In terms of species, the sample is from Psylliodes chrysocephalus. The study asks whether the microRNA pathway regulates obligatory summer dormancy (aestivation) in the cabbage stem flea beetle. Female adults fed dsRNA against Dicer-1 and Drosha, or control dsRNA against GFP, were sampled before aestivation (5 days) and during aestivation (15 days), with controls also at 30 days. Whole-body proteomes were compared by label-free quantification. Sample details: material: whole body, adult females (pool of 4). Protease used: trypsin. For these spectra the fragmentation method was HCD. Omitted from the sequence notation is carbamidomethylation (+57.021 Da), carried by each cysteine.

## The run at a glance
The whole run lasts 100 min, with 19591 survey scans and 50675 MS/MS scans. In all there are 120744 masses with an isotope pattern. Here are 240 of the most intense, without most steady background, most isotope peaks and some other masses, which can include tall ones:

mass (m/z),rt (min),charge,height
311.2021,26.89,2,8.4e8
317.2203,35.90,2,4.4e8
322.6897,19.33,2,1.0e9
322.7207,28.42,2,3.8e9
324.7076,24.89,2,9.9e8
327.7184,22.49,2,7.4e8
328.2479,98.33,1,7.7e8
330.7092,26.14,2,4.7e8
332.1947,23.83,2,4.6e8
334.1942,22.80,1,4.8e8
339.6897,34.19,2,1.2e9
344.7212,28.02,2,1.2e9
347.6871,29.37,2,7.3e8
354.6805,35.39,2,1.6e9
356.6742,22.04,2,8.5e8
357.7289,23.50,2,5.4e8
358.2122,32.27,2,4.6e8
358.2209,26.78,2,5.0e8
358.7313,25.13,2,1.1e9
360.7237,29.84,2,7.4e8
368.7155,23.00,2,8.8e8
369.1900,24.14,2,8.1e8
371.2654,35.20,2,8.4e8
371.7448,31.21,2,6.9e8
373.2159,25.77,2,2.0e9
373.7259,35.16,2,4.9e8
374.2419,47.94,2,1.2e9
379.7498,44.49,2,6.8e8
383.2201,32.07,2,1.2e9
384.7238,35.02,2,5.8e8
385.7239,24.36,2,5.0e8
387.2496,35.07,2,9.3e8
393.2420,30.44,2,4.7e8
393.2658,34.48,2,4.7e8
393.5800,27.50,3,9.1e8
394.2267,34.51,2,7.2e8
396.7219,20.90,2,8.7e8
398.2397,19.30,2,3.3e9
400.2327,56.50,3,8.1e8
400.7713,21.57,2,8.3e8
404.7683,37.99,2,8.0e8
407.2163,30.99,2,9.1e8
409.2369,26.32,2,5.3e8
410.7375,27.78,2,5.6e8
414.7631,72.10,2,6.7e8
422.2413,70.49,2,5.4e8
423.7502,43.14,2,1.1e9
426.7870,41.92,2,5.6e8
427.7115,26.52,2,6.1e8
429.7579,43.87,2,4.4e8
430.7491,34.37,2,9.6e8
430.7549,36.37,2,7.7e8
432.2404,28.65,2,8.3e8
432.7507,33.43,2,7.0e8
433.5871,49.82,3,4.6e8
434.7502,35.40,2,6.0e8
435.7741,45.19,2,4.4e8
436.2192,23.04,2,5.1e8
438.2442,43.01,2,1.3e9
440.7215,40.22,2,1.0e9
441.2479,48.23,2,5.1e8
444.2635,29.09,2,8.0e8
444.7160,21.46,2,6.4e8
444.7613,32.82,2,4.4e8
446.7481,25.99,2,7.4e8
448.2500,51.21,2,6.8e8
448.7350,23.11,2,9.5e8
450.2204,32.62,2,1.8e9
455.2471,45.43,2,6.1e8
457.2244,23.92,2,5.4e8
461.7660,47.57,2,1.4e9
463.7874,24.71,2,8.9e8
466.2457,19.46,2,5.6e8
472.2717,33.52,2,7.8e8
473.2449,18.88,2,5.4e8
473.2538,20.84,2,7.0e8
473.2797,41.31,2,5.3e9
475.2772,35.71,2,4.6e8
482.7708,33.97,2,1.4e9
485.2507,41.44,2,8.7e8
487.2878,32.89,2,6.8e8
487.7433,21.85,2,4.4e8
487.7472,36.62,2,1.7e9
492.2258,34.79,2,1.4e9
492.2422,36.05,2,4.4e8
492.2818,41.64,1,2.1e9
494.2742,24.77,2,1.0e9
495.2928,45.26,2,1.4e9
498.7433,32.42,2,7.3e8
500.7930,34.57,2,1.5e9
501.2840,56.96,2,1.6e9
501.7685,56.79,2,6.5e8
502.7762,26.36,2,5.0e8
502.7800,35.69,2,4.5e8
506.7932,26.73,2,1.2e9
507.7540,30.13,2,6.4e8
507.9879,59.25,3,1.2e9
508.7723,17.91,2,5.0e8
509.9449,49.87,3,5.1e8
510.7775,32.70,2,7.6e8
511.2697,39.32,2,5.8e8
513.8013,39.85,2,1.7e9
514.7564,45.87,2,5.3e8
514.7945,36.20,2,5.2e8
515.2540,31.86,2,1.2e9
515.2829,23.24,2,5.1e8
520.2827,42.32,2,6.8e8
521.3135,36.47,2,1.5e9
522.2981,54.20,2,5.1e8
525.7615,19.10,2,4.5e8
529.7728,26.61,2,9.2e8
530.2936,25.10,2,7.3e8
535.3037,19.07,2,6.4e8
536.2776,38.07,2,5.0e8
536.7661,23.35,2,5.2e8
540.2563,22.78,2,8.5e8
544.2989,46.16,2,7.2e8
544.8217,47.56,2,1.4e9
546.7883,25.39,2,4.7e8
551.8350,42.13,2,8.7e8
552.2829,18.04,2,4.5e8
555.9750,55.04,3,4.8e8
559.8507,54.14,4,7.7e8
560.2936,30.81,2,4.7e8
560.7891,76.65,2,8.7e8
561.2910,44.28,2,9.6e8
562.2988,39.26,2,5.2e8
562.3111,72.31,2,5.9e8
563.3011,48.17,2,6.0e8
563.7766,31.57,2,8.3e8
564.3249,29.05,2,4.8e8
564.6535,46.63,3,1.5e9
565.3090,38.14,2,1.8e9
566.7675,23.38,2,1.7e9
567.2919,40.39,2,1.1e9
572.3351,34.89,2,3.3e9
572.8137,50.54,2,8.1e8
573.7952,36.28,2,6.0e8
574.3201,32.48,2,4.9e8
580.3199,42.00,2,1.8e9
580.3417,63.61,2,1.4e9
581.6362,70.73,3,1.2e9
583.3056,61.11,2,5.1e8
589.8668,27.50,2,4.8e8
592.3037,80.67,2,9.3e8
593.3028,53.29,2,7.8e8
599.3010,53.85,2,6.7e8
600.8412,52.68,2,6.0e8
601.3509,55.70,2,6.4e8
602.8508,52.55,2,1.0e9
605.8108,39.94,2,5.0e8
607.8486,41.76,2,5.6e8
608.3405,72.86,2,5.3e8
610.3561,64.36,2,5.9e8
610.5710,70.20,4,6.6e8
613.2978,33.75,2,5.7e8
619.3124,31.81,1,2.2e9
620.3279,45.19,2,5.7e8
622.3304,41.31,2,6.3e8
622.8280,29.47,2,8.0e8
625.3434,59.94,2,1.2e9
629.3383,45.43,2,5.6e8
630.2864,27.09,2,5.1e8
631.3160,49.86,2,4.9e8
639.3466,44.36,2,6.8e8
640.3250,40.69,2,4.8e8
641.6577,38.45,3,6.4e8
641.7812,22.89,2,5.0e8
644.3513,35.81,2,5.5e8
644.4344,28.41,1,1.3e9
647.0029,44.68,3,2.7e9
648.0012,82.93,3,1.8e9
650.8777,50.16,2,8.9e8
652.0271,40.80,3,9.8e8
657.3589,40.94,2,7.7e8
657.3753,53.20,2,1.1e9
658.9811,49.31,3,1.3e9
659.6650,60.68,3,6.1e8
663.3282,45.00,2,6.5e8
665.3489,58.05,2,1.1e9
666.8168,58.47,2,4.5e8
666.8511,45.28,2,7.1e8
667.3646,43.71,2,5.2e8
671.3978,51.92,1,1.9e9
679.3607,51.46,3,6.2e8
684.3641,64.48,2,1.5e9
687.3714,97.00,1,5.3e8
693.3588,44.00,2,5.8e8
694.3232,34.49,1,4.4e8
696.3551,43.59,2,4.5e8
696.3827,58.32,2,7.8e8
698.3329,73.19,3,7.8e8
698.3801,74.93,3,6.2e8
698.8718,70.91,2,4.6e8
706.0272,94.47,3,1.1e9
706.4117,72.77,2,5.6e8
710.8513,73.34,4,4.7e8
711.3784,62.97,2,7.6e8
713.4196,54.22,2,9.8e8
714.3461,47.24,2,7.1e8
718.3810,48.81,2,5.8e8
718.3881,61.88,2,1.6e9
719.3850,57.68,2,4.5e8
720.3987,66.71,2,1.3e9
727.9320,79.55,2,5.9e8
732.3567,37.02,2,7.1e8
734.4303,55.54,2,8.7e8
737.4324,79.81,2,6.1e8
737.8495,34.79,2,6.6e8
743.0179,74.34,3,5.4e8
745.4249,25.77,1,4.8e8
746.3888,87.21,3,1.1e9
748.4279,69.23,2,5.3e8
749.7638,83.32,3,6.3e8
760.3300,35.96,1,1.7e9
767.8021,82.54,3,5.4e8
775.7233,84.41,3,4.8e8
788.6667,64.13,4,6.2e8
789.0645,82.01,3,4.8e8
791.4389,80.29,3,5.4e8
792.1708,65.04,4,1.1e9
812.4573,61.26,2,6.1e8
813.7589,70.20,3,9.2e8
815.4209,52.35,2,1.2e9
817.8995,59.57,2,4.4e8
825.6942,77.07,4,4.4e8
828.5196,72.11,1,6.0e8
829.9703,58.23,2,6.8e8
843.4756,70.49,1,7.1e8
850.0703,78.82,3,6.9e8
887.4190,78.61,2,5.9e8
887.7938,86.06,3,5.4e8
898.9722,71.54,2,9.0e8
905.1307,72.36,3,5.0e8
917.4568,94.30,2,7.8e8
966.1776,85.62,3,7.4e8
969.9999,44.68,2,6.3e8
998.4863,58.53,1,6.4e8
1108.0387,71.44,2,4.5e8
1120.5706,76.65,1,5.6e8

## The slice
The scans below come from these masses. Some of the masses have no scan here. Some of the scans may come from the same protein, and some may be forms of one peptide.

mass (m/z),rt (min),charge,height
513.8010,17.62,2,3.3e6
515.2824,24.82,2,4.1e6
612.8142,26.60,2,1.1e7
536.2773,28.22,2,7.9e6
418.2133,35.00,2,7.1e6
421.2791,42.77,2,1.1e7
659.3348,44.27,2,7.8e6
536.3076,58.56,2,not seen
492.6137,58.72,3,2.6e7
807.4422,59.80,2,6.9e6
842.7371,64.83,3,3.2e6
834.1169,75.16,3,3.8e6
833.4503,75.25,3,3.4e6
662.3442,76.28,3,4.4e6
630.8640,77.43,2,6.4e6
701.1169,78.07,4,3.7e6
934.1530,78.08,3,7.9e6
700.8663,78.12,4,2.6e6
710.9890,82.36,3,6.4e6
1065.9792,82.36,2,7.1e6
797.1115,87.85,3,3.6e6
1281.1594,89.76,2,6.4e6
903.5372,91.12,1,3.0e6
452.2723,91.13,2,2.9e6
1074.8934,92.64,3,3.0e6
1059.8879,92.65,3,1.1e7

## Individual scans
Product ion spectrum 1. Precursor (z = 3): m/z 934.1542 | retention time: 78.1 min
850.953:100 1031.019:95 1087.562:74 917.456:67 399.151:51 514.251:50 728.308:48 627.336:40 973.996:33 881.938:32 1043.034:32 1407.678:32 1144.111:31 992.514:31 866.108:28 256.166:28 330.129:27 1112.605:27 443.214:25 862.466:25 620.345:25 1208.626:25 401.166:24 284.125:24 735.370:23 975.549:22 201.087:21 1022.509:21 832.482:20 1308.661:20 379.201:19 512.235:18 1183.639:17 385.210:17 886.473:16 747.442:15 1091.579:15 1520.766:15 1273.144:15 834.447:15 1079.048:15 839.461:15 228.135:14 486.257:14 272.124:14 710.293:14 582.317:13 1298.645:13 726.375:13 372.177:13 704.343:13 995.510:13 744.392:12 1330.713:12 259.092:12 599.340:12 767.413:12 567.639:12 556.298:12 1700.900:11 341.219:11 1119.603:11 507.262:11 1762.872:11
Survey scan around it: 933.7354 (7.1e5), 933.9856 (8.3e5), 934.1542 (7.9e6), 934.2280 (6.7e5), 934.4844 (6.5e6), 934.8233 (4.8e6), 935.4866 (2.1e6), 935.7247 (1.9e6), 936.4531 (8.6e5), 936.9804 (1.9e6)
Peaks accounted for: y(3) +TMK = 379.201; y(4) +Q = 507.262; y(5) +L = 620.345; y(6) +D = 735.370; y(7) +V = 834.447; y(9) +EK = 1091.579; y(12) +SND = 1407.678; y(12)++ = 704.343; y(13) +L = 1520.766; y(15) +NQ = 1762.872; y(15)++ = 881.938; y(16)++ +A = 917.456; y(17)++ +L = 973.996; y(18)++ +N = 1031.019; y(19)++ +I = 1087.562; y(20)++ +L = 1144.111; y(21)++ +E = 1208.626; y(22)++ +E = 1273.144; y(23)++ +A = 1308.661; b(3) +IAA = 256.166; b(4) +E = 385.210; b(5) +E = 514.251; b(6) +L = 627.336; y(18)-NH3++ = 1022.509; y(19)-NH3++ = 1079.048; a(5) = 486.257; a(6) = 599.340; int(AE) = 201.087; int(IN) = 228.135; int(EE) = 259.092; int(AAE) = 272.124; int(AEE) = 330.129; int(LIN) = 341.219; int(EEL) = 372.177; int(AAEE) = 401.166; int(AEEL) = 443.214
Candidate peptides: {"IAAEELINLANQLSNDEKVDLQTMK": "99%"}

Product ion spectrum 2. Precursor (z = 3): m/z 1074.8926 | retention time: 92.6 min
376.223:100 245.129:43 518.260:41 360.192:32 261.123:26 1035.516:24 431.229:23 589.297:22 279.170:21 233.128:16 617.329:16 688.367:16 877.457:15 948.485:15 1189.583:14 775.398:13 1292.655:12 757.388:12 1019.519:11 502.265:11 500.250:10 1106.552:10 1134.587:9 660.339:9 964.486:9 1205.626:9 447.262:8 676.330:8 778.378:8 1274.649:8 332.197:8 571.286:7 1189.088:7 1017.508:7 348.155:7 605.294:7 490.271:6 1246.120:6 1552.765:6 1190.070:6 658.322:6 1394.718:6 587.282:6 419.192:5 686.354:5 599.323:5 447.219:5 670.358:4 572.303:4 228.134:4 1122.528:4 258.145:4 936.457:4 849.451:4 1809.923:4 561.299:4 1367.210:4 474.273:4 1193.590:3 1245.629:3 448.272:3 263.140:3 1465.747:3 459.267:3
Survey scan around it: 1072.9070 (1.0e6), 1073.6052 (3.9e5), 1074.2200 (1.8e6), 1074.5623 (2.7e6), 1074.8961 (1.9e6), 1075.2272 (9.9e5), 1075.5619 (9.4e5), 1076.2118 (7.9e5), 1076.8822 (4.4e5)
Peaks accounted for: y(10)++ = 688.367; y(16)++ = 1017.508; b(6) = 676.330; b(7) +V = 775.398; b(12) = 1274.649; b(6)-H2O = 658.322; b(7)-H2O = 757.388
Candidate peptides: {"QFALSEVEVIASTIDLEDIRSYRHCLR via the M+2 peak": "60%", "other": "40%"}

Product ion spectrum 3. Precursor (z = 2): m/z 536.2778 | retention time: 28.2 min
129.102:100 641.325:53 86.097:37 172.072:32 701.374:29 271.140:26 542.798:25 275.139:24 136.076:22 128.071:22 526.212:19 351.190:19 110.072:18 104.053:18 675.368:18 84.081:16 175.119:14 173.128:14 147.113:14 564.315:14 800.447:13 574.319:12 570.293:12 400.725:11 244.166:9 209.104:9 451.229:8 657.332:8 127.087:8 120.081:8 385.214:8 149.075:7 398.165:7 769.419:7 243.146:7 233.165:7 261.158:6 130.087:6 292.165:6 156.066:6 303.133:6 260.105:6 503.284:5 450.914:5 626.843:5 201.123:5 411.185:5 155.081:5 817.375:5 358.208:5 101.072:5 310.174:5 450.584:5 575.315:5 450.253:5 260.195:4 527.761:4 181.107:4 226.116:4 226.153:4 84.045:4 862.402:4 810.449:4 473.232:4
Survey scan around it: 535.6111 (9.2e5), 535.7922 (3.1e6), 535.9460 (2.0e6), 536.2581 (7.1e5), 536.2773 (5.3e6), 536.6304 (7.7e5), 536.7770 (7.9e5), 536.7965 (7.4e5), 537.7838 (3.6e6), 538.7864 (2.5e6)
Peaks accounted for: y(1) +K = 147.113; y(2) +Y = 310.174; y(3) +Y = 473.232; y(4) +P = 570.293; b(2) +MQ = 260.105; y(1)-H2O = 129.102; y(1)-NH3 = 130.087; y(2)-H2O = 292.165; immonium Q-NH3 = 84.045; immonium K-NH3 = 84.081; immonium L/I = 86.097; immonium Q = 101.072; immonium M = 104.053; immonium Y = 136.076
Candidate peptides: {"MQQLPYYK via the M+1 peak": "60%", "other": "40%"}

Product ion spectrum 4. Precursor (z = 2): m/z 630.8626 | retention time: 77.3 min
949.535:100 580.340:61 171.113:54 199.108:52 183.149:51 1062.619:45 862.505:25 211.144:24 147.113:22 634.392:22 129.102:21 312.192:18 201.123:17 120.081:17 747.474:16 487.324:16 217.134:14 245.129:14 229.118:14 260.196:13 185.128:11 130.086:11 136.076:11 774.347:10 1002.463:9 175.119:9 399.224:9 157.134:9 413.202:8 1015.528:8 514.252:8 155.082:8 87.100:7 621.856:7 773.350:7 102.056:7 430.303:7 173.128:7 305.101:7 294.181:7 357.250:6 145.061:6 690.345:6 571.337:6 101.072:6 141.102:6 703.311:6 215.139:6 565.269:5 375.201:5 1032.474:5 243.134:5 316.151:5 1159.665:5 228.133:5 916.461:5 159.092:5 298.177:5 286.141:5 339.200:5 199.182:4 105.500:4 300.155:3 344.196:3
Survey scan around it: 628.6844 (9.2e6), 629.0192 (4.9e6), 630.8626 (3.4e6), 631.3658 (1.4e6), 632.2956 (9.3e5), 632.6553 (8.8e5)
Peaks accounted for: y(1) +K = 147.113; y(2) +L = 260.196; y(4) +GL = 430.303; y(5) +G = 487.324; y(6) +F = 634.392; y(7) +I = 747.474; y(8) +D = 862.505; y(9) +S = 949.535; y(10) +I = 1062.619; y(11) +P = 1159.665; y(11)++ = 580.340; b(2) +TP = 199.108; b(3) +I = 312.192; b(4) +S = 399.224; b(5) +D = 514.252; y(1)-H2O = 129.102; y(1)-NH3 = 130.086; y(11)-H2O++ = 571.337; b(3)-H2O = 294.181; a(2) = 171.113; precursor-H2O++ = 621.856; int(IS-CO) = 173.128; int(PI-CO) = 183.149; int(IS) = 201.123; int(PI) = 211.144; int(GGL) = 228.133; int(DI) = 229.118; int(PIS) = 298.177; int(ISD) = 316.151; int(IFGG) = 375.201; int(PISD) = 413.202; immonium F = 120.081
Candidate peptides: {"TPISDIFGGLLK": "99%"}

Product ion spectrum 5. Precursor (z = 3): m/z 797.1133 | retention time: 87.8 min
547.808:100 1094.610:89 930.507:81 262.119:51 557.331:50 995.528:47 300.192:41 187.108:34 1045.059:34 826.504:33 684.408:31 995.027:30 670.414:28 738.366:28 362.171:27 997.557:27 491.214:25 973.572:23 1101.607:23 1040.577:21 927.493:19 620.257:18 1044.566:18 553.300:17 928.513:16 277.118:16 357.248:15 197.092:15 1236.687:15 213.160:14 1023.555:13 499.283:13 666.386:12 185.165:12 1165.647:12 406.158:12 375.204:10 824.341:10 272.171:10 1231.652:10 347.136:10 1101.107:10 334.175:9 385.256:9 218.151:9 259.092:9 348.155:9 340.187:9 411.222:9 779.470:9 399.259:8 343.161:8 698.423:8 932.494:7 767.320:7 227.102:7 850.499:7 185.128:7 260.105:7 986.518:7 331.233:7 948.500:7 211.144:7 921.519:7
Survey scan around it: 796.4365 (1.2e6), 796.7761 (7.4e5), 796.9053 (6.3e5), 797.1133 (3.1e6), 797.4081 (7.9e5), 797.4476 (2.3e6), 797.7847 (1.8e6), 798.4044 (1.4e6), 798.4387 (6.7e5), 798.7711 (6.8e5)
Peaks accounted for: y(3) +PLK = 357.248; y(5)++ +LE = 300.192; y(9) = 997.557; y(9)++ = 499.283; y(10) +P = 1094.610; y(10)++ = 547.808; y(11) +A = 1165.647; y(12) +A = 1236.687; b(2) +FN = 262.119; b(3) +L = 375.204; b(6) +PIL = 698.423; b(8) +ND = 927.493; b(9) +I = 1040.577; y(13)-H2O++ = 666.386; b(9)-NH3 = 1023.555; int(LEP) = 340.187; int(LND) = 343.161; int(PILND) = 553.300
Candidate peptides: {"FNLPILNDIIAAPPTAELEPLK": "90%"}

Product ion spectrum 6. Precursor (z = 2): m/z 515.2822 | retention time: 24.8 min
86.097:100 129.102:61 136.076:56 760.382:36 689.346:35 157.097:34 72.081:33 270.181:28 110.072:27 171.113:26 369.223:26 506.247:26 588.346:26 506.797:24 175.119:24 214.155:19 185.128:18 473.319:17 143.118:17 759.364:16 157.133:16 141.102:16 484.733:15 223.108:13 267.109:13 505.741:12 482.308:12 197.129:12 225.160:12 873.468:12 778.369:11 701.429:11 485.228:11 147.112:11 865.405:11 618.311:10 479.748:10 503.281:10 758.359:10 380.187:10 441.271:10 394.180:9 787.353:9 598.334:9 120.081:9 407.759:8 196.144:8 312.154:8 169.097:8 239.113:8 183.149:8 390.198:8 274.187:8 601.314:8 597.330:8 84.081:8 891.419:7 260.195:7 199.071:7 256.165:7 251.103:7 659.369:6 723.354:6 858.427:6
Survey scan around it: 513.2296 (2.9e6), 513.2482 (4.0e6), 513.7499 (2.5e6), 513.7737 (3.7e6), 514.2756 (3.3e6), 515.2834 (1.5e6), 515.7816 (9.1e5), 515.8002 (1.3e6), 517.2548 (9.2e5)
Peaks accounted for: y(1) +K = 147.112; y(3) +NE = 390.198; y(4) +I = 503.281; y(5) +D = 618.311; y(6) +A = 689.346; y(7) +A = 760.382; y(8) +L = 873.468; b(2) +GV = 157.097; b(3) +L = 270.181; a(2) = 129.102; int(LAA) = 256.165; immonium V = 72.081; immonium K-NH3 = 84.081; immonium L/I = 86.097
Candidate peptides: {"GVLAADINEK": "99%"}

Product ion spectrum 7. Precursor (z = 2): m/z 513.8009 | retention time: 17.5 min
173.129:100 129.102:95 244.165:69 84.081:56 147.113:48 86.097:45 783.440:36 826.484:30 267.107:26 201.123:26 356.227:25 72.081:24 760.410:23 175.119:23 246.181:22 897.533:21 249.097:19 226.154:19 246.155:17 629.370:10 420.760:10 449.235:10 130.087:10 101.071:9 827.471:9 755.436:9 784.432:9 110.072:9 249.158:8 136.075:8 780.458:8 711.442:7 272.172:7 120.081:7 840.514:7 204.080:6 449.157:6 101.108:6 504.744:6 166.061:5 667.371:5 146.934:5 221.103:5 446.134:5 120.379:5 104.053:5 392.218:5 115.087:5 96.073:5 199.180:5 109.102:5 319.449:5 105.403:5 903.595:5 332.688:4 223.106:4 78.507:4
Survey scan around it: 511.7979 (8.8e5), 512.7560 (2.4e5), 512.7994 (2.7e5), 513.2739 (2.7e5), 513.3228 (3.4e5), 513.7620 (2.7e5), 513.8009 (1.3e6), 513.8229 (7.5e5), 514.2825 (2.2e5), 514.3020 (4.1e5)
Peaks accounted for: y(1) +K = 147.113; y(2) +P = 244.165; y(6) = 711.442; y(6)++ = 356.227; y(7) +D = 826.484; b(2) +SL = 201.123; b(7) = 783.440; b(7)++ = 392.218; y(1)-H2O = 129.102; y(1)-NH3 = 130.087; y(2)-H2O = 226.154; a(2) = 173.129; a(7) = 755.436; immonium K-NH3 = 84.081; immonium L/I = 86.097; immonium K = 101.108
Candidate peptides: {"SLDTRPLPK": "35%", "other": "65%"}

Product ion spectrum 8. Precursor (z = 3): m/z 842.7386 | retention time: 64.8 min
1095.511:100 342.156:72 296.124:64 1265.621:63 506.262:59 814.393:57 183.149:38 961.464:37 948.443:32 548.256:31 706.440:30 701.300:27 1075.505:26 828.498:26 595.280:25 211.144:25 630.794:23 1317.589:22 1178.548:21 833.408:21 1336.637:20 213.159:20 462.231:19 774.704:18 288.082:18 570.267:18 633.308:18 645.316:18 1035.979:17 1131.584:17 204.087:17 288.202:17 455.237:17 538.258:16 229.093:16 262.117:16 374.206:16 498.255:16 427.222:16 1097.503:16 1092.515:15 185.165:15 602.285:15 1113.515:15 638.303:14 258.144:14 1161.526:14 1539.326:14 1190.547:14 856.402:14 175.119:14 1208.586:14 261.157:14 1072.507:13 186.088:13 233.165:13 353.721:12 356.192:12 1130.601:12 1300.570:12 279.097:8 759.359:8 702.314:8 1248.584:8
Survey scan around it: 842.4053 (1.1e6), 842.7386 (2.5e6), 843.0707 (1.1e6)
Peaks accounted for: y(3) +WEK = 462.231; y(6) +ENK = 833.408; y(7) +D = 948.443; y(8) +F = 1095.511; y(8)++ = 548.256; y(9) +I = 1208.586; y(10) +G = 1265.621; y(10)++ = 633.308; y(11) +A = 1336.637; y(14)++ +FNN = 856.402; y(17)++ +DML = 1035.979; y(18)++ +I = 1092.515; b(3) +FGH = 342.156; b(4) +I = 455.237; b(5) +D = 570.267; b(6) +M = 701.300; b(7) +L = 814.393; b(8) +F = 961.464; b(9) +N = 1075.505; b(9)++ = 538.258; b(10)++ +N = 595.280; b(11)++ +A = 630.794; b(12) +G = 1317.589; y(2)-H2O = 258.144; y(10)-NH3 = 1248.584; b(12)-NH3 = 1300.570; int(NA) = 186.088; int(NN) = 229.093; int(LF-CO) = 233.165; int(LF) = 261.157; int(FN) = 262.117; int(NAGI) = 356.192
Candidate peptides: {"FGHIDMLFNNAGIFDENKWEK via the M+1 peak": "99%"}

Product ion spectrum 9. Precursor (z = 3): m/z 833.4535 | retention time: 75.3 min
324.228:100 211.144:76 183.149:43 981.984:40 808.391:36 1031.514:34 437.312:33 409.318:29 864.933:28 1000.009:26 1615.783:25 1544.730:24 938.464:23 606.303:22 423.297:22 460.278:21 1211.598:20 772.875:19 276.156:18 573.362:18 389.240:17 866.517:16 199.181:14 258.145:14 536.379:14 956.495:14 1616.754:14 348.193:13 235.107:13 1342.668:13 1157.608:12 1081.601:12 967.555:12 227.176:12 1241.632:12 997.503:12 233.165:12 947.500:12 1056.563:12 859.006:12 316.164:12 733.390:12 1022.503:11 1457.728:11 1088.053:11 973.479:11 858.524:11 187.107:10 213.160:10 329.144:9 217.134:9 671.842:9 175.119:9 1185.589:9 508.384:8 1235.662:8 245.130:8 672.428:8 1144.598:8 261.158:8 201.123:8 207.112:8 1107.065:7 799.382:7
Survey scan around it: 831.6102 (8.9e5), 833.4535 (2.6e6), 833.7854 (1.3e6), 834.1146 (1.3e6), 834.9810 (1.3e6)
Peaks accounted for: y(2) +EK = 276.156; y(3) +L = 389.240; y(4) +A = 460.278; y(5) +L = 573.362; y(6) +V = 672.428; y(8) +GH = 866.517; y(9) +T = 967.555; y(10) +N = 1081.601; y(11) +C = 1241.632; y(12) +T = 1342.668; y(12)++ = 671.842; y(13) +D = 1457.728; y(14) +S = 1544.730; y(14)++ = 772.875; y(15) +A = 1615.783; y(15)++ = 808.391; y(16)++ +I = 864.933; y(17)++ +F = 938.464; y(18)++ +S = 981.984; y(19)++ +V = 1031.514; y(20)++ +I = 1088.053; y(21)++ +L = 1144.598; b(2) +LP = 211.144; b(3) +L = 324.228; b(4) +I = 437.312; b(5) +V = 536.379; y(2)-H2O = 258.145; y(15)-H2O++ = 799.382; y(18)-NH3++ = 973.479; y(19)-H2O++ = 1022.503; a(2) = 183.149; a(4) = 409.318; a(5) = 508.384; int(VS) = 187.107; int(LI-CO) = 199.181; int(SF-CO) = 207.112; int(IV) = 213.160; int(LI) = 227.176; int(FI-CO) = 233.165; int(SF) = 235.107; int(FI) = 261.158; int(SFI) = 348.193; int(PLIV) = 423.297
Candidate peptides: {"LPLIVSFIASDTCNTGHVLALEK": "90%"}

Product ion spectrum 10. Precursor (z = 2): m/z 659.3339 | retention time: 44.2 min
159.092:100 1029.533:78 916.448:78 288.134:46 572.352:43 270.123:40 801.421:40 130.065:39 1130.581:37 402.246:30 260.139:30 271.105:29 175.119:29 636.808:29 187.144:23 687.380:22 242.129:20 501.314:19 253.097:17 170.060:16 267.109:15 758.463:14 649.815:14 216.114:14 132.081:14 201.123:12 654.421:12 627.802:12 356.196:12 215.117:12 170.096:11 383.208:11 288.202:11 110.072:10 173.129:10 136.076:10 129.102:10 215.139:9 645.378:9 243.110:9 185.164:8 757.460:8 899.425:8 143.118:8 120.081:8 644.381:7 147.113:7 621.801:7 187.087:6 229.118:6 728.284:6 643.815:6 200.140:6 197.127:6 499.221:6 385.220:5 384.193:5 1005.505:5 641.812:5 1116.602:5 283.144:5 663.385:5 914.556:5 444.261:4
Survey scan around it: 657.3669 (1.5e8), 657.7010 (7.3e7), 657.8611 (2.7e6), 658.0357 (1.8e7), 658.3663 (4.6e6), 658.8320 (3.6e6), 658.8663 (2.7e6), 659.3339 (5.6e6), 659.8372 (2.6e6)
Peaks accounted for: y(1) +R = 175.119; y(2) +I = 288.202; y(3) +N = 402.246; y(4) +V = 501.314; y(5) +A = 572.352; y(6) +D = 687.380; y(7) +N = 801.421; y(8) +D = 916.448; y(9) +I = 1029.533; y(10) +T = 1130.581; b(2) +WT = 288.134; y(3)-NH3 = 385.220; y(8)-NH3 = 899.425; b(2)-H2O = 270.123; b(3)-H2O = 383.208; b(6)-NH3 = 728.284; a(2) = 260.139; int(TI-CO) = 187.144; int(TI-H2O) = 197.127; int(ID-CO) = 201.123; int(TI) = 215.139; int(ID) = 229.118; immonium W = 159.092
Candidate peptides: {"WTIDNDAVNIR via the M+1 peak": "99%"}

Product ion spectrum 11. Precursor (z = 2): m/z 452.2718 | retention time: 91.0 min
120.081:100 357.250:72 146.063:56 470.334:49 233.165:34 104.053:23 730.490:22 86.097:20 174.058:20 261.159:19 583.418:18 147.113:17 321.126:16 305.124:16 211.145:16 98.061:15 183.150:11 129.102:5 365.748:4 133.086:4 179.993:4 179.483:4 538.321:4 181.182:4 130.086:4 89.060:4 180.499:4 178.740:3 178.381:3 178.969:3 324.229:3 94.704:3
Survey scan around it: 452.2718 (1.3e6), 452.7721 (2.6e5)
Peaks accounted for: y(1) +K = 147.113; y(3) +PI = 357.250; y(4) +L = 470.334; y(5) +L = 583.418; y(6) +F = 730.490; y(6)++ = 365.748; b(1) +[Acetyl]-M = 174.058; b(2) +F = 321.126; y(1)-H2O = 129.102; y(1)-NH3 = 130.086; a(1) = 146.063; int(LP-CO) = 183.150; int(LP) = 211.145; int(FL-CO) = 233.165; int(FL) = 261.159; int(LLP) = 324.229; immonium L/I = 86.097; immonium M = 104.053; immonium F = 120.081
Candidate peptides: {"[Acetyl]-MFLLPIK": "99%"}

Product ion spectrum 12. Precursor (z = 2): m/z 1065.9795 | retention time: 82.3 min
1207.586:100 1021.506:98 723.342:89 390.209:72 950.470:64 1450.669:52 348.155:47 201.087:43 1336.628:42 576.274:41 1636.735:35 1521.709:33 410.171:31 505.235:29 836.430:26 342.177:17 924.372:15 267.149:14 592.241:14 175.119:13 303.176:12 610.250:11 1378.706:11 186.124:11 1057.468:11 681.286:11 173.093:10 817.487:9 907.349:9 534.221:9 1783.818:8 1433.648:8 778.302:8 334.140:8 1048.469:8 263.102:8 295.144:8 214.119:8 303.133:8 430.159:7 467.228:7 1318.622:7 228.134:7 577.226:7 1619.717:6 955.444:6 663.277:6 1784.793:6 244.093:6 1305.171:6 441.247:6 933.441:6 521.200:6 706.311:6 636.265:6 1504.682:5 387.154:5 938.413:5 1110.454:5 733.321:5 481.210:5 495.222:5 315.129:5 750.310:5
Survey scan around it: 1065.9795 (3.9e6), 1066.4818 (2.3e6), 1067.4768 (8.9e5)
Peaks accounted for: y(1) +R = 175.119; y(3) +GA = 303.176; y(4) +S = 390.209; y(5) +D = 505.235; y(6) +A = 576.274; y(7) +F = 723.342; y(8) +I = 836.430; y(9) +N = 950.470; y(10) +A = 1021.506; y(11) +W = 1207.586; y(12) +E = 1336.628; y(13) +N = 1450.669; y(14) +A = 1521.709; y(15) +D = 1636.735; y(16) +F = 1783.818; b(2) +AE = 201.087; b(3) +F = 348.155; b(4) +F = 495.222; b(5) +D = 610.250; b(6) +A = 681.286; b(8) +NE = 924.372; b(9) +W = 1110.454; y(7)-NH3 = 706.311; y(9)-NH3 = 933.441; y(9)-NH3++ = 467.228; y(12)-H2O = 1318.622; y(13)-NH3 = 1433.648; y(14)-NH3 = 1504.682; y(15)-NH3 = 1619.717; b(5)-H2O = 592.241; b(6)-H2O = 663.277; b(7)-NH3 = 778.302; b(8)-NH3 = 907.349; a(2) = 173.093; precursor-NH3++ = 1057.468; int(NI) = 228.134; int(NE) = 244.093; int(FD) = 263.102; int(FF-CO) = 267.149; int(FF) = 295.144; int(ANE) = 315.129; int(FDA) = 334.140; int(FFD) = 410.171; int(DANE) = 430.159; int(FFDA) = 481.210
Candidate peptides: {"AEFFDANEWANIFADSGAR": "99%"}

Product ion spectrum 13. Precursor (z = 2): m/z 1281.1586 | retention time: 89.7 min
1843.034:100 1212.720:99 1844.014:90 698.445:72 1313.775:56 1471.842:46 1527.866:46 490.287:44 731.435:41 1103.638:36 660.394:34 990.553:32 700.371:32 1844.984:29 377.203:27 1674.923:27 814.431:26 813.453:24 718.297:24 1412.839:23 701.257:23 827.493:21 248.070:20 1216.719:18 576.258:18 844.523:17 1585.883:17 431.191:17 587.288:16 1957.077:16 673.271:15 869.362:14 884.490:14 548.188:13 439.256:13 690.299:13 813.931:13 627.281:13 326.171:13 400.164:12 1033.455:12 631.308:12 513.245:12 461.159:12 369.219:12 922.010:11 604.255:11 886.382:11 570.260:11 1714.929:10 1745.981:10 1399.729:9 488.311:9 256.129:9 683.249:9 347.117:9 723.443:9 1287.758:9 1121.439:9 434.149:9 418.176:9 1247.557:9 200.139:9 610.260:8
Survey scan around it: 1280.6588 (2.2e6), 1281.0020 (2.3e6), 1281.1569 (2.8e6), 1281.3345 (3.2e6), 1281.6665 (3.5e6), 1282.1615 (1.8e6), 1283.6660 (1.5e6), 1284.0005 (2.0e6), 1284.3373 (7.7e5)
Peaks accounted for: y(3) +TEK = 377.203; y(4) +I = 490.287; y(6) +GI = 660.394; y(7) +A = 731.435; y(8) +I = 844.523; y(12) = 1212.720; y(13) +T = 1313.775; y(14) +V = 1412.839; y(15) +D = 1527.866; y(16) +F = 1674.923; y(17) +A = 1745.981; y(18) +P = 1843.034; y(18)++ = 922.010; y(19) +N = 1957.077; b(4) = 418.176; b(5) +W = 604.255; b(6) +N = 718.297; b(8) +PA = 886.382; b(9) +F = 1033.455; b(11) +DV = 1247.557; y(8)-NH3 = 827.493; b(4)-H2O = 400.164; b(8)-NH3 = 869.362; a(5) = 576.258; a(6) = 690.299; int(SC) = 248.070; int(PAS) = 256.129; int(CW) = 347.117; int(PAFD) = 431.191; int(SCW) = 434.149; int(CWN) = 461.159; int(PAFDVT) = 631.308
Candidate peptides: {"GISCWNPAFDVTPASLIAGIITEK via the M+1 peak": "99%"}

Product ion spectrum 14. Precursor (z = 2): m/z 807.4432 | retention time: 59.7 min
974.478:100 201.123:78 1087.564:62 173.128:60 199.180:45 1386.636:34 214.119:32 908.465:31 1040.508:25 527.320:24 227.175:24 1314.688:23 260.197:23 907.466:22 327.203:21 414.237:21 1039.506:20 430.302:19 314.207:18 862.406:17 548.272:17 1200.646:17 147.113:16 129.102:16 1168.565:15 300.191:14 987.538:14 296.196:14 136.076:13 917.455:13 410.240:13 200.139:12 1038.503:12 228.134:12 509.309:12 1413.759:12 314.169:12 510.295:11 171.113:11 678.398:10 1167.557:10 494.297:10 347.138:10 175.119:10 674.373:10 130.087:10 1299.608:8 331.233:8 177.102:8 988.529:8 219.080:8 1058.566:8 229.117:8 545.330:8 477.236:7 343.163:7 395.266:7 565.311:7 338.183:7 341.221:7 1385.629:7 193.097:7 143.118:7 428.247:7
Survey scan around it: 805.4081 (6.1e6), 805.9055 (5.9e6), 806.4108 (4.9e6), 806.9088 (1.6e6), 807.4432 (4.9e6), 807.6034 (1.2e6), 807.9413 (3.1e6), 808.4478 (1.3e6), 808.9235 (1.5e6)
Peaks accounted for: y(1) +K = 147.113; y(2) +L = 260.197; y(4) +GI = 430.302; y(5) +D = 545.330; y(6) +E = 674.373; y(8) +NE = 917.455; y(9) +G = 974.478; y(10) +L = 1087.564; y(11) +L = 1200.646; y(12) +N = 1314.688; y(13) +V = 1413.759; b(2) +TV = 201.123; b(3) +V = 300.191; b(4) +N = 414.237; b(5) +L = 527.320; y(1)-H2O = 129.102; y(1)-NH3 = 130.087; b(5)-H2O = 509.309; b(5)-NH3 = 510.295; b(11)-NH3 = 1167.557; a(2) = 173.128; int(LG-CO) = 143.118; int(LG) = 171.113; int(NL-CO) = 200.139; int(VN) = 214.119; int(NL) = 228.134; int(VNL) = 327.203; int(NLL) = 341.221
Candidate peptides: {"TVVNLLGNEEDGILK": "99%"}
Further peaks fit a co-eluting peptide: IISMQMGGDLGAVYR [z=2] - y(1) = 175.119; b(2) = 227.175; b(3) = 314.207; y(2) = 338.183; y(5) = 565.311; y(6) = 678.398; y(9) = 907.466; y(10) = 1038.503

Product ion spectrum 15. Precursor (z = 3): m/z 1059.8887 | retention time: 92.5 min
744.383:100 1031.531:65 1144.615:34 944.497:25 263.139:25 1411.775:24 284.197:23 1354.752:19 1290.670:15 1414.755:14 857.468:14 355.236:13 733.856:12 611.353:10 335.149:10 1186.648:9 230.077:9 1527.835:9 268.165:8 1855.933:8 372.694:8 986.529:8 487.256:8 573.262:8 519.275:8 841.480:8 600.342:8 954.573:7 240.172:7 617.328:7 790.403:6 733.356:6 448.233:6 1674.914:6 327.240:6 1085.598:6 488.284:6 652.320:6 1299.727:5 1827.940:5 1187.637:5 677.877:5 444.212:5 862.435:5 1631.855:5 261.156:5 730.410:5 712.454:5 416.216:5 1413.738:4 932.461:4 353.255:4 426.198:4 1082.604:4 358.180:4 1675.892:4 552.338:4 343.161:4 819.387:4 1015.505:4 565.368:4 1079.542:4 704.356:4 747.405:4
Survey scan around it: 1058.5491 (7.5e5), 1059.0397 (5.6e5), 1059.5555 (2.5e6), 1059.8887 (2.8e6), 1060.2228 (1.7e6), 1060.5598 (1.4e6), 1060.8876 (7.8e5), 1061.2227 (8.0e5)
Peaks accounted for: none
Candidate peptides: no confident match

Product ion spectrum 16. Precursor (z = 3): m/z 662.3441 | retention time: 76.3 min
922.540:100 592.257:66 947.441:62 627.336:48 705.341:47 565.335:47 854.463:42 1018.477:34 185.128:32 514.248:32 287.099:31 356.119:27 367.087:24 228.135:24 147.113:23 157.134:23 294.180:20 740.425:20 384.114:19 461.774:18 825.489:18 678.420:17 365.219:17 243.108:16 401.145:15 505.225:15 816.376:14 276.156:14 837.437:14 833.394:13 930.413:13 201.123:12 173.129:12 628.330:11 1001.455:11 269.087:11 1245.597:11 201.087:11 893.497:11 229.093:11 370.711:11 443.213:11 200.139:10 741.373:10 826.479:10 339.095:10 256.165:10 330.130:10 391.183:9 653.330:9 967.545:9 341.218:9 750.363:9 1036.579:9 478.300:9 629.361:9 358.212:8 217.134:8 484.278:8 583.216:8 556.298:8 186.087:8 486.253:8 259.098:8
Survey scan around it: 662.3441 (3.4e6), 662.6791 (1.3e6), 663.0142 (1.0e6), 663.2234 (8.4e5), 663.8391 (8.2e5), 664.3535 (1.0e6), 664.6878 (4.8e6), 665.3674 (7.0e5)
Compared with scan 1, the neutral mass is about 815.43 Da lighter. Shared peaks include that scan's b(3), b(5) and b(6). Moved by the same mass: that scan's y(9) to 276.156 (y(2) here), y(12) to 592.257 (y(5) here), y(13) to 705.341 (y(6) here), y(15) to 947.441 (y(8) here).
Peaks accounted for: y(1) +K = 147.113; y(2) +E = 276.156; y(3) +D = 391.183; y(4) +N = 505.225; y(5) +S = 592.257; y(6) +L = 705.341; y(7) +Q = 833.394; y(8) +N = 947.441; y(9) +A = 1018.477; y(11) +NL = 1245.597; b(2) +IA = 185.128; b(3) +A = 256.165; b(5) +EE = 514.248; b(6) +L = 627.336; b(7) +I = 740.425; b(8) +N = 854.463; b(9) +L = 967.545; y(7)-NH3 = 816.376; y(8)-NH3 = 930.413; y(9)-NH3 = 1001.455; b(8)-NH3 = 837.437; a(2) = 157.134; a(5) = 486.253; int(LS-CO) = 173.129; int(AN) = 186.087; int(IN-CO) = 200.139; int(AE) = 201.087; int(LS) = 201.123; int(IN) = 228.135; int(NQ) = 243.108; int(AEE) = 330.130; int(LIN) = 341.218; int(AEEL) = 443.213
Candidate peptides: {"IAAEELINLANQLSNDEK": "99%"}

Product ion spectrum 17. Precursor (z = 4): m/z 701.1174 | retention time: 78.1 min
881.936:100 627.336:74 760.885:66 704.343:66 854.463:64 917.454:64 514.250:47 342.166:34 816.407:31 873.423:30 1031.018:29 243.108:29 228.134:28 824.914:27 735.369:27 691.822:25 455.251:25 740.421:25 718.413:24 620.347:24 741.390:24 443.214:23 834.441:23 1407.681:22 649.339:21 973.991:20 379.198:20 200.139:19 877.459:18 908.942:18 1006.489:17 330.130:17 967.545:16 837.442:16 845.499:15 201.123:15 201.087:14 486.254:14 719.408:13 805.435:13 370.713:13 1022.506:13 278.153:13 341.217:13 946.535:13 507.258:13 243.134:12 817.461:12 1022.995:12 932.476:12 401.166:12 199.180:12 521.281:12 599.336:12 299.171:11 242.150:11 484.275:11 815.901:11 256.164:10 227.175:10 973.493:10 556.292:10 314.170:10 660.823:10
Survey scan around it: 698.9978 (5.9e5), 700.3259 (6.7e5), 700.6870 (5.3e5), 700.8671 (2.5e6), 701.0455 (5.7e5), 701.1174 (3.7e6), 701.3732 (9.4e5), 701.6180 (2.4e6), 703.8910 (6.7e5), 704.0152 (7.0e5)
Peaks accounted for: y(2) +MK = 278.153; y(3) +T = 379.198; y(4) +Q = 507.258; y(5) +L = 620.347; y(6) +D = 735.369; y(7) +V = 834.441; y(11)++ = 660.823; y(12) +S = 1407.681; y(12)++ = 704.343; y(13)++ +L = 760.885; y(14)++ +Q = 824.914; y(15)++ +N = 881.936; y(16)++ +A = 917.454; y(17)++ +L = 973.991; y(18)++ +N = 1031.018; b(3) +IAA = 256.164; b(5) +EE = 514.250; b(6) +L = 627.336; b(7) +I = 740.421; b(8) +N = 854.463; b(9) +L = 967.545; y(14)-H2O++ = 815.901; y(14)-NH3++ = 816.407; y(15)-NH3++ = 873.423; y(16)-NH3++ = 908.942; y(18)-NH3++ = 1022.506; b(8)-NH3 = 837.442; a(5) = 486.254; a(6) = 599.336; int(LI-CO) = 199.180; int(IN-CO) = 200.139; int(AE) = 201.087; int(LS) = 201.123; int(LI) = 227.175; int(IN) = 228.134; int(QL) = 242.150; int(NQ) = 243.108; int(EL) = 243.134; int(NLA) = 299.171; int(AEE) = 330.130; int(LIN) = 341.217; int(AAEE) = 401.166; int(AEEL) = 443.214
Candidate peptides: {"IAAEELINLANQLSNDEKVDLQTMK via the M+1 peak": "99%"}

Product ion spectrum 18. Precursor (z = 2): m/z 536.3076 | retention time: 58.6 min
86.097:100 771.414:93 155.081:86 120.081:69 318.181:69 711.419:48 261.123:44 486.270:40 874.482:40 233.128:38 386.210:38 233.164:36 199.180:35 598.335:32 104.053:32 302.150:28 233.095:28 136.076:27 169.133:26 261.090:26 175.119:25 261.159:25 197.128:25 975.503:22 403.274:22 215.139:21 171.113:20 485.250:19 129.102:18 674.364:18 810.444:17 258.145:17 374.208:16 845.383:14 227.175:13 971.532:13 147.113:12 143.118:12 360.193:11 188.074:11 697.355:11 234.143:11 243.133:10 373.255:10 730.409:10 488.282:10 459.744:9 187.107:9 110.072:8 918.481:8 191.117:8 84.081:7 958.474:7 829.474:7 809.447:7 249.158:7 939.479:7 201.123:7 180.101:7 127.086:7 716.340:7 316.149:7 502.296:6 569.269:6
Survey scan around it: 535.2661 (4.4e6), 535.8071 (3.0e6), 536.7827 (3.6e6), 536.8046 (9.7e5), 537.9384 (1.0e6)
Peaks accounted for: y(1) +R = 175.119; y(3) +FY = 485.250; y(4) +L = 598.335; y(5) +L = 711.419; y(6) +Y = 874.482; y(7) +P = 971.532; y(7)++ = 486.270; b(2) +VP = 197.128; b(3) +Y = 360.193; a(2) = 169.133; int(PYL) = 374.208; immonium L/I = 86.097; immonium F = 120.081; immonium Y = 136.076
Candidate peptides: {"VPYLLFYR via the M+1 peak": "99%"}

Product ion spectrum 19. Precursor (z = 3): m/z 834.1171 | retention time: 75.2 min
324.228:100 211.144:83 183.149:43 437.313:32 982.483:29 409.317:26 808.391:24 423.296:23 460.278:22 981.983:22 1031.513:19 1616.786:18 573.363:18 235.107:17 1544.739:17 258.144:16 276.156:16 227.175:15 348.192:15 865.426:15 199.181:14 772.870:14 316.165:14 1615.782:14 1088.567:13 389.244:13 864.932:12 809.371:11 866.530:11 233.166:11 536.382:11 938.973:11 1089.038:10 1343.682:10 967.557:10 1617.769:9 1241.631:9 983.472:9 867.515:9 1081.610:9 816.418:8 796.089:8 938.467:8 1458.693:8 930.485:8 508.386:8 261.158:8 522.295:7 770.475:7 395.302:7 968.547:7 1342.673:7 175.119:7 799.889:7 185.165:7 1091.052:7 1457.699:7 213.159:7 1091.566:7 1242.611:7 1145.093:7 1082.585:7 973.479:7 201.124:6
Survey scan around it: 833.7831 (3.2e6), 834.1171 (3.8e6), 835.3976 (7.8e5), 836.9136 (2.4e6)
Peaks accounted for: y(2) +EK = 276.156; y(3) +L = 389.244; y(4) +A = 460.278; y(5) +L = 573.363; y(9) = 967.557; y(10) +N = 1081.610; y(11) +C = 1241.631; y(12) +T = 1342.673; y(13) +D = 1457.699; y(14) +S = 1544.739; y(14)++ = 772.870; y(15) +A = 1615.782; y(15)++ = 808.391; y(16)++ +I = 864.932; y(17)++ +F = 938.467; y(18)++ +S = 981.983; y(19)++ +V = 1031.513; b(2) +LP = 211.144; b(3) +L = 324.228; b(4) +I = 437.313; b(5) +V = 536.382; b(7) +SF = 770.475; y(2)-H2O = 258.144; y(18)-NH3++ = 973.479; a(2) = 183.149; a(4) = 409.317; a(5) = 508.386; int(IV-CO) = 185.165; int(LI-CO) = 199.181; int(IV) = 213.159; int(LI) = 227.175; int(FI-CO) = 233.166; int(SF) = 235.107; int(FI) = 261.158; int(SFI) = 348.192; int(PLIV) = 423.296; y(16)++ isotope = 865.426; y(17)++ isotope = 938.973; y(18)++ isotope = 982.483; y(12) isotope = 1343.682; y(13) isotope = 1458.693; y(15) isotope = 1616.786
Candidate peptides: {"LPLIVSFIASDTCNTGHVLALEK via the M+2 peak": "99%"}

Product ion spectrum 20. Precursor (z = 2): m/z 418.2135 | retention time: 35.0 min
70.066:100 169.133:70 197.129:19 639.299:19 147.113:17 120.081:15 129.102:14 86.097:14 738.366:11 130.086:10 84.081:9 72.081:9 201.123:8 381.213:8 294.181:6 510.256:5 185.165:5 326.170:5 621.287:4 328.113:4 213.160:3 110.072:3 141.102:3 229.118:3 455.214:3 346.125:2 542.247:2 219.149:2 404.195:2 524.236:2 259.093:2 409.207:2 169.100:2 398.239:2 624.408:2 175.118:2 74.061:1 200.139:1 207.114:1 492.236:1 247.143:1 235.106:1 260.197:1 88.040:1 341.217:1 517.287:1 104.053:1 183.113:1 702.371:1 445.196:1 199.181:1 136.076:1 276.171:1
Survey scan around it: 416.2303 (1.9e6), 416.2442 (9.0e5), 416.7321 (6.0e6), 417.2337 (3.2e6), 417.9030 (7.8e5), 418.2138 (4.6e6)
Peaks accounted for: none
Candidate peptides: no confident match

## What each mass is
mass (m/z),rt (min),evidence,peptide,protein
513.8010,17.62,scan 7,SLDTRPLPK (only a guess),"Putative alpha-L-fucosidase (A0A9P0CKU7), if the peptide is right"
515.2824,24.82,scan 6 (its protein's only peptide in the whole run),GVLAADINEK,Alcohol dehydrogenase (A0A9P0CR69) (rests on one peptide)
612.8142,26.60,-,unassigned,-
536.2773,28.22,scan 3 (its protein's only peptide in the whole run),MQQLPYYK via the M+1 peak (uncertain),"GST C-terminal domain-containing protein (A0A9P0D456), if the peptide is right (rests on one peptide)"
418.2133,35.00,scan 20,unassigned,-
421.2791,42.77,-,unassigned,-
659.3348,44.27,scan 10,WTIDNDAVNIR via the M+1 peak,Putative alpha-L-fucosidase (A0A9P0CKU7)
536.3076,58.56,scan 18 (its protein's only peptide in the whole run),VPYLLFYR via the M+1 peak,ubiquitinyl hydrolase 1 (A0A9P0CMG4) (rests on one peptide)
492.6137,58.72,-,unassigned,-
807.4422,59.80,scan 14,TVVNLLGNEEDGILK,Putative alpha-L-fucosidase (A0A9P0CKU7)
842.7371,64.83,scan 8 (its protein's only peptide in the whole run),FGHIDMLFNNAGIFDENKWEK via the M+1 peak,Alcohol dehydrogenase (A0A9P0CR69) (rests on one peptide)
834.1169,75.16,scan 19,LPLIVSFIASDTCNTGHVLALEK via the M+2 peak,Uncharacterized protein (A0A9P0DBH1)
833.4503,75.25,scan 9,LPLIVSFIASDTCNTGHVLALEK,Uncharacterized protein (A0A9P0DBH1)
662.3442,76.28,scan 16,IAAEELINLANQLSNDEK,Methylthioribose-1-phosphate isomerase (A0A9P0D2R9)
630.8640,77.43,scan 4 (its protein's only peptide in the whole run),TPISDIFGGLLK,ubiquitinyl hydrolase 1 (A0A9P0CMG4) (rests on one peptide)
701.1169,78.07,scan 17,IAAEELINLANQLSNDEKVDLQTMK via the M+1 peak,Methylthioribose-1-phosphate isomerase (A0A9P0D2R9)
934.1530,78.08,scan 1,IAAEELINLANQLSNDEKVDLQTMK,Methylthioribose-1-phosphate isomerase (A0A9P0D2R9)
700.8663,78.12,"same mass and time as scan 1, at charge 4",IAAEELINLANQLSNDEKVDLQTMK,Methylthioribose-1-phosphate isomerase (A0A9P0D2R9)
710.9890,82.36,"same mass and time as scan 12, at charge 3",AEFFDANEWANIFADSGAR,Putative alpha-L-fucosidase (A0A9P0CKU7)
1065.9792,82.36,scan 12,AEFFDANEWANIFADSGAR,Putative alpha-L-fucosidase (A0A9P0CKU7)
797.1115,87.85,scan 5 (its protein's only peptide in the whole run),FNLPILNDIIAAPPTAELEPLK,Glutamine-dependent NAD(+) synthetase (A0A9P0GBB6) (rests on one peptide)
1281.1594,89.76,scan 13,GISCWNPAFDVTPASLIAGIITEK via the M+1 peak,Methylthioribose-1-phosphate isomerase (A0A9P0D2R9)
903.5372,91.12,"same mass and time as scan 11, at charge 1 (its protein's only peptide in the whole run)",[Acetyl]-MFLLPIK,a variant or close relative of SHSP domain-containing protein (A0A9P0CUG8) (rests on one peptide)
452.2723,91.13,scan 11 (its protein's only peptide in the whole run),[Acetyl]-MFLLPIK,a variant or close relative of SHSP domain-containing protein (A0A9P0CUG8) (rests on one peptide)
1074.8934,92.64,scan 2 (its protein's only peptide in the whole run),QFALSEVEVIASTIDLEDIRSYRHCLR via the M+2 peak (uncertain),"Glutamine-dependent NAD(+) synthetase (A0A9P0GBB6), if the peptide is right (rests on one peptide)"
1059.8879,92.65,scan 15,unassigned,-

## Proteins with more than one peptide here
- Scans 1, 13, 16 and 17: 3 peptides of Methylthioribose-1-phosphate isomerase (PSYICH_LOCUS11207, A0A9P0D2R9). These scans cover residues 97-121 and 315-338 of its 355 residues.
- Scans 4 and 18: 2 peptides of ubiquitinyl hydrolase 1 (PSYICH_LOCUS5239, A0A9P0CMG4). These scans cover residues 463-474 and 644-651 of its 659 residues.
- Scans 6 and 8: 2 peptides of Alcohol dehydrogenase (PSYICH_LOCUS6106, A0A9P0CR69). These scans cover residues 45-54 and 96-116 of its 280 residues.
- Scans 10, 12 and 14: 3 peptides of Putative alpha-L-fucosidase (PSYICH_LOCUS1157, A0A9P0CKU7). These scans cover residues 95-113 and 405-430 of its 450 residues. Scan 7 may belong here too.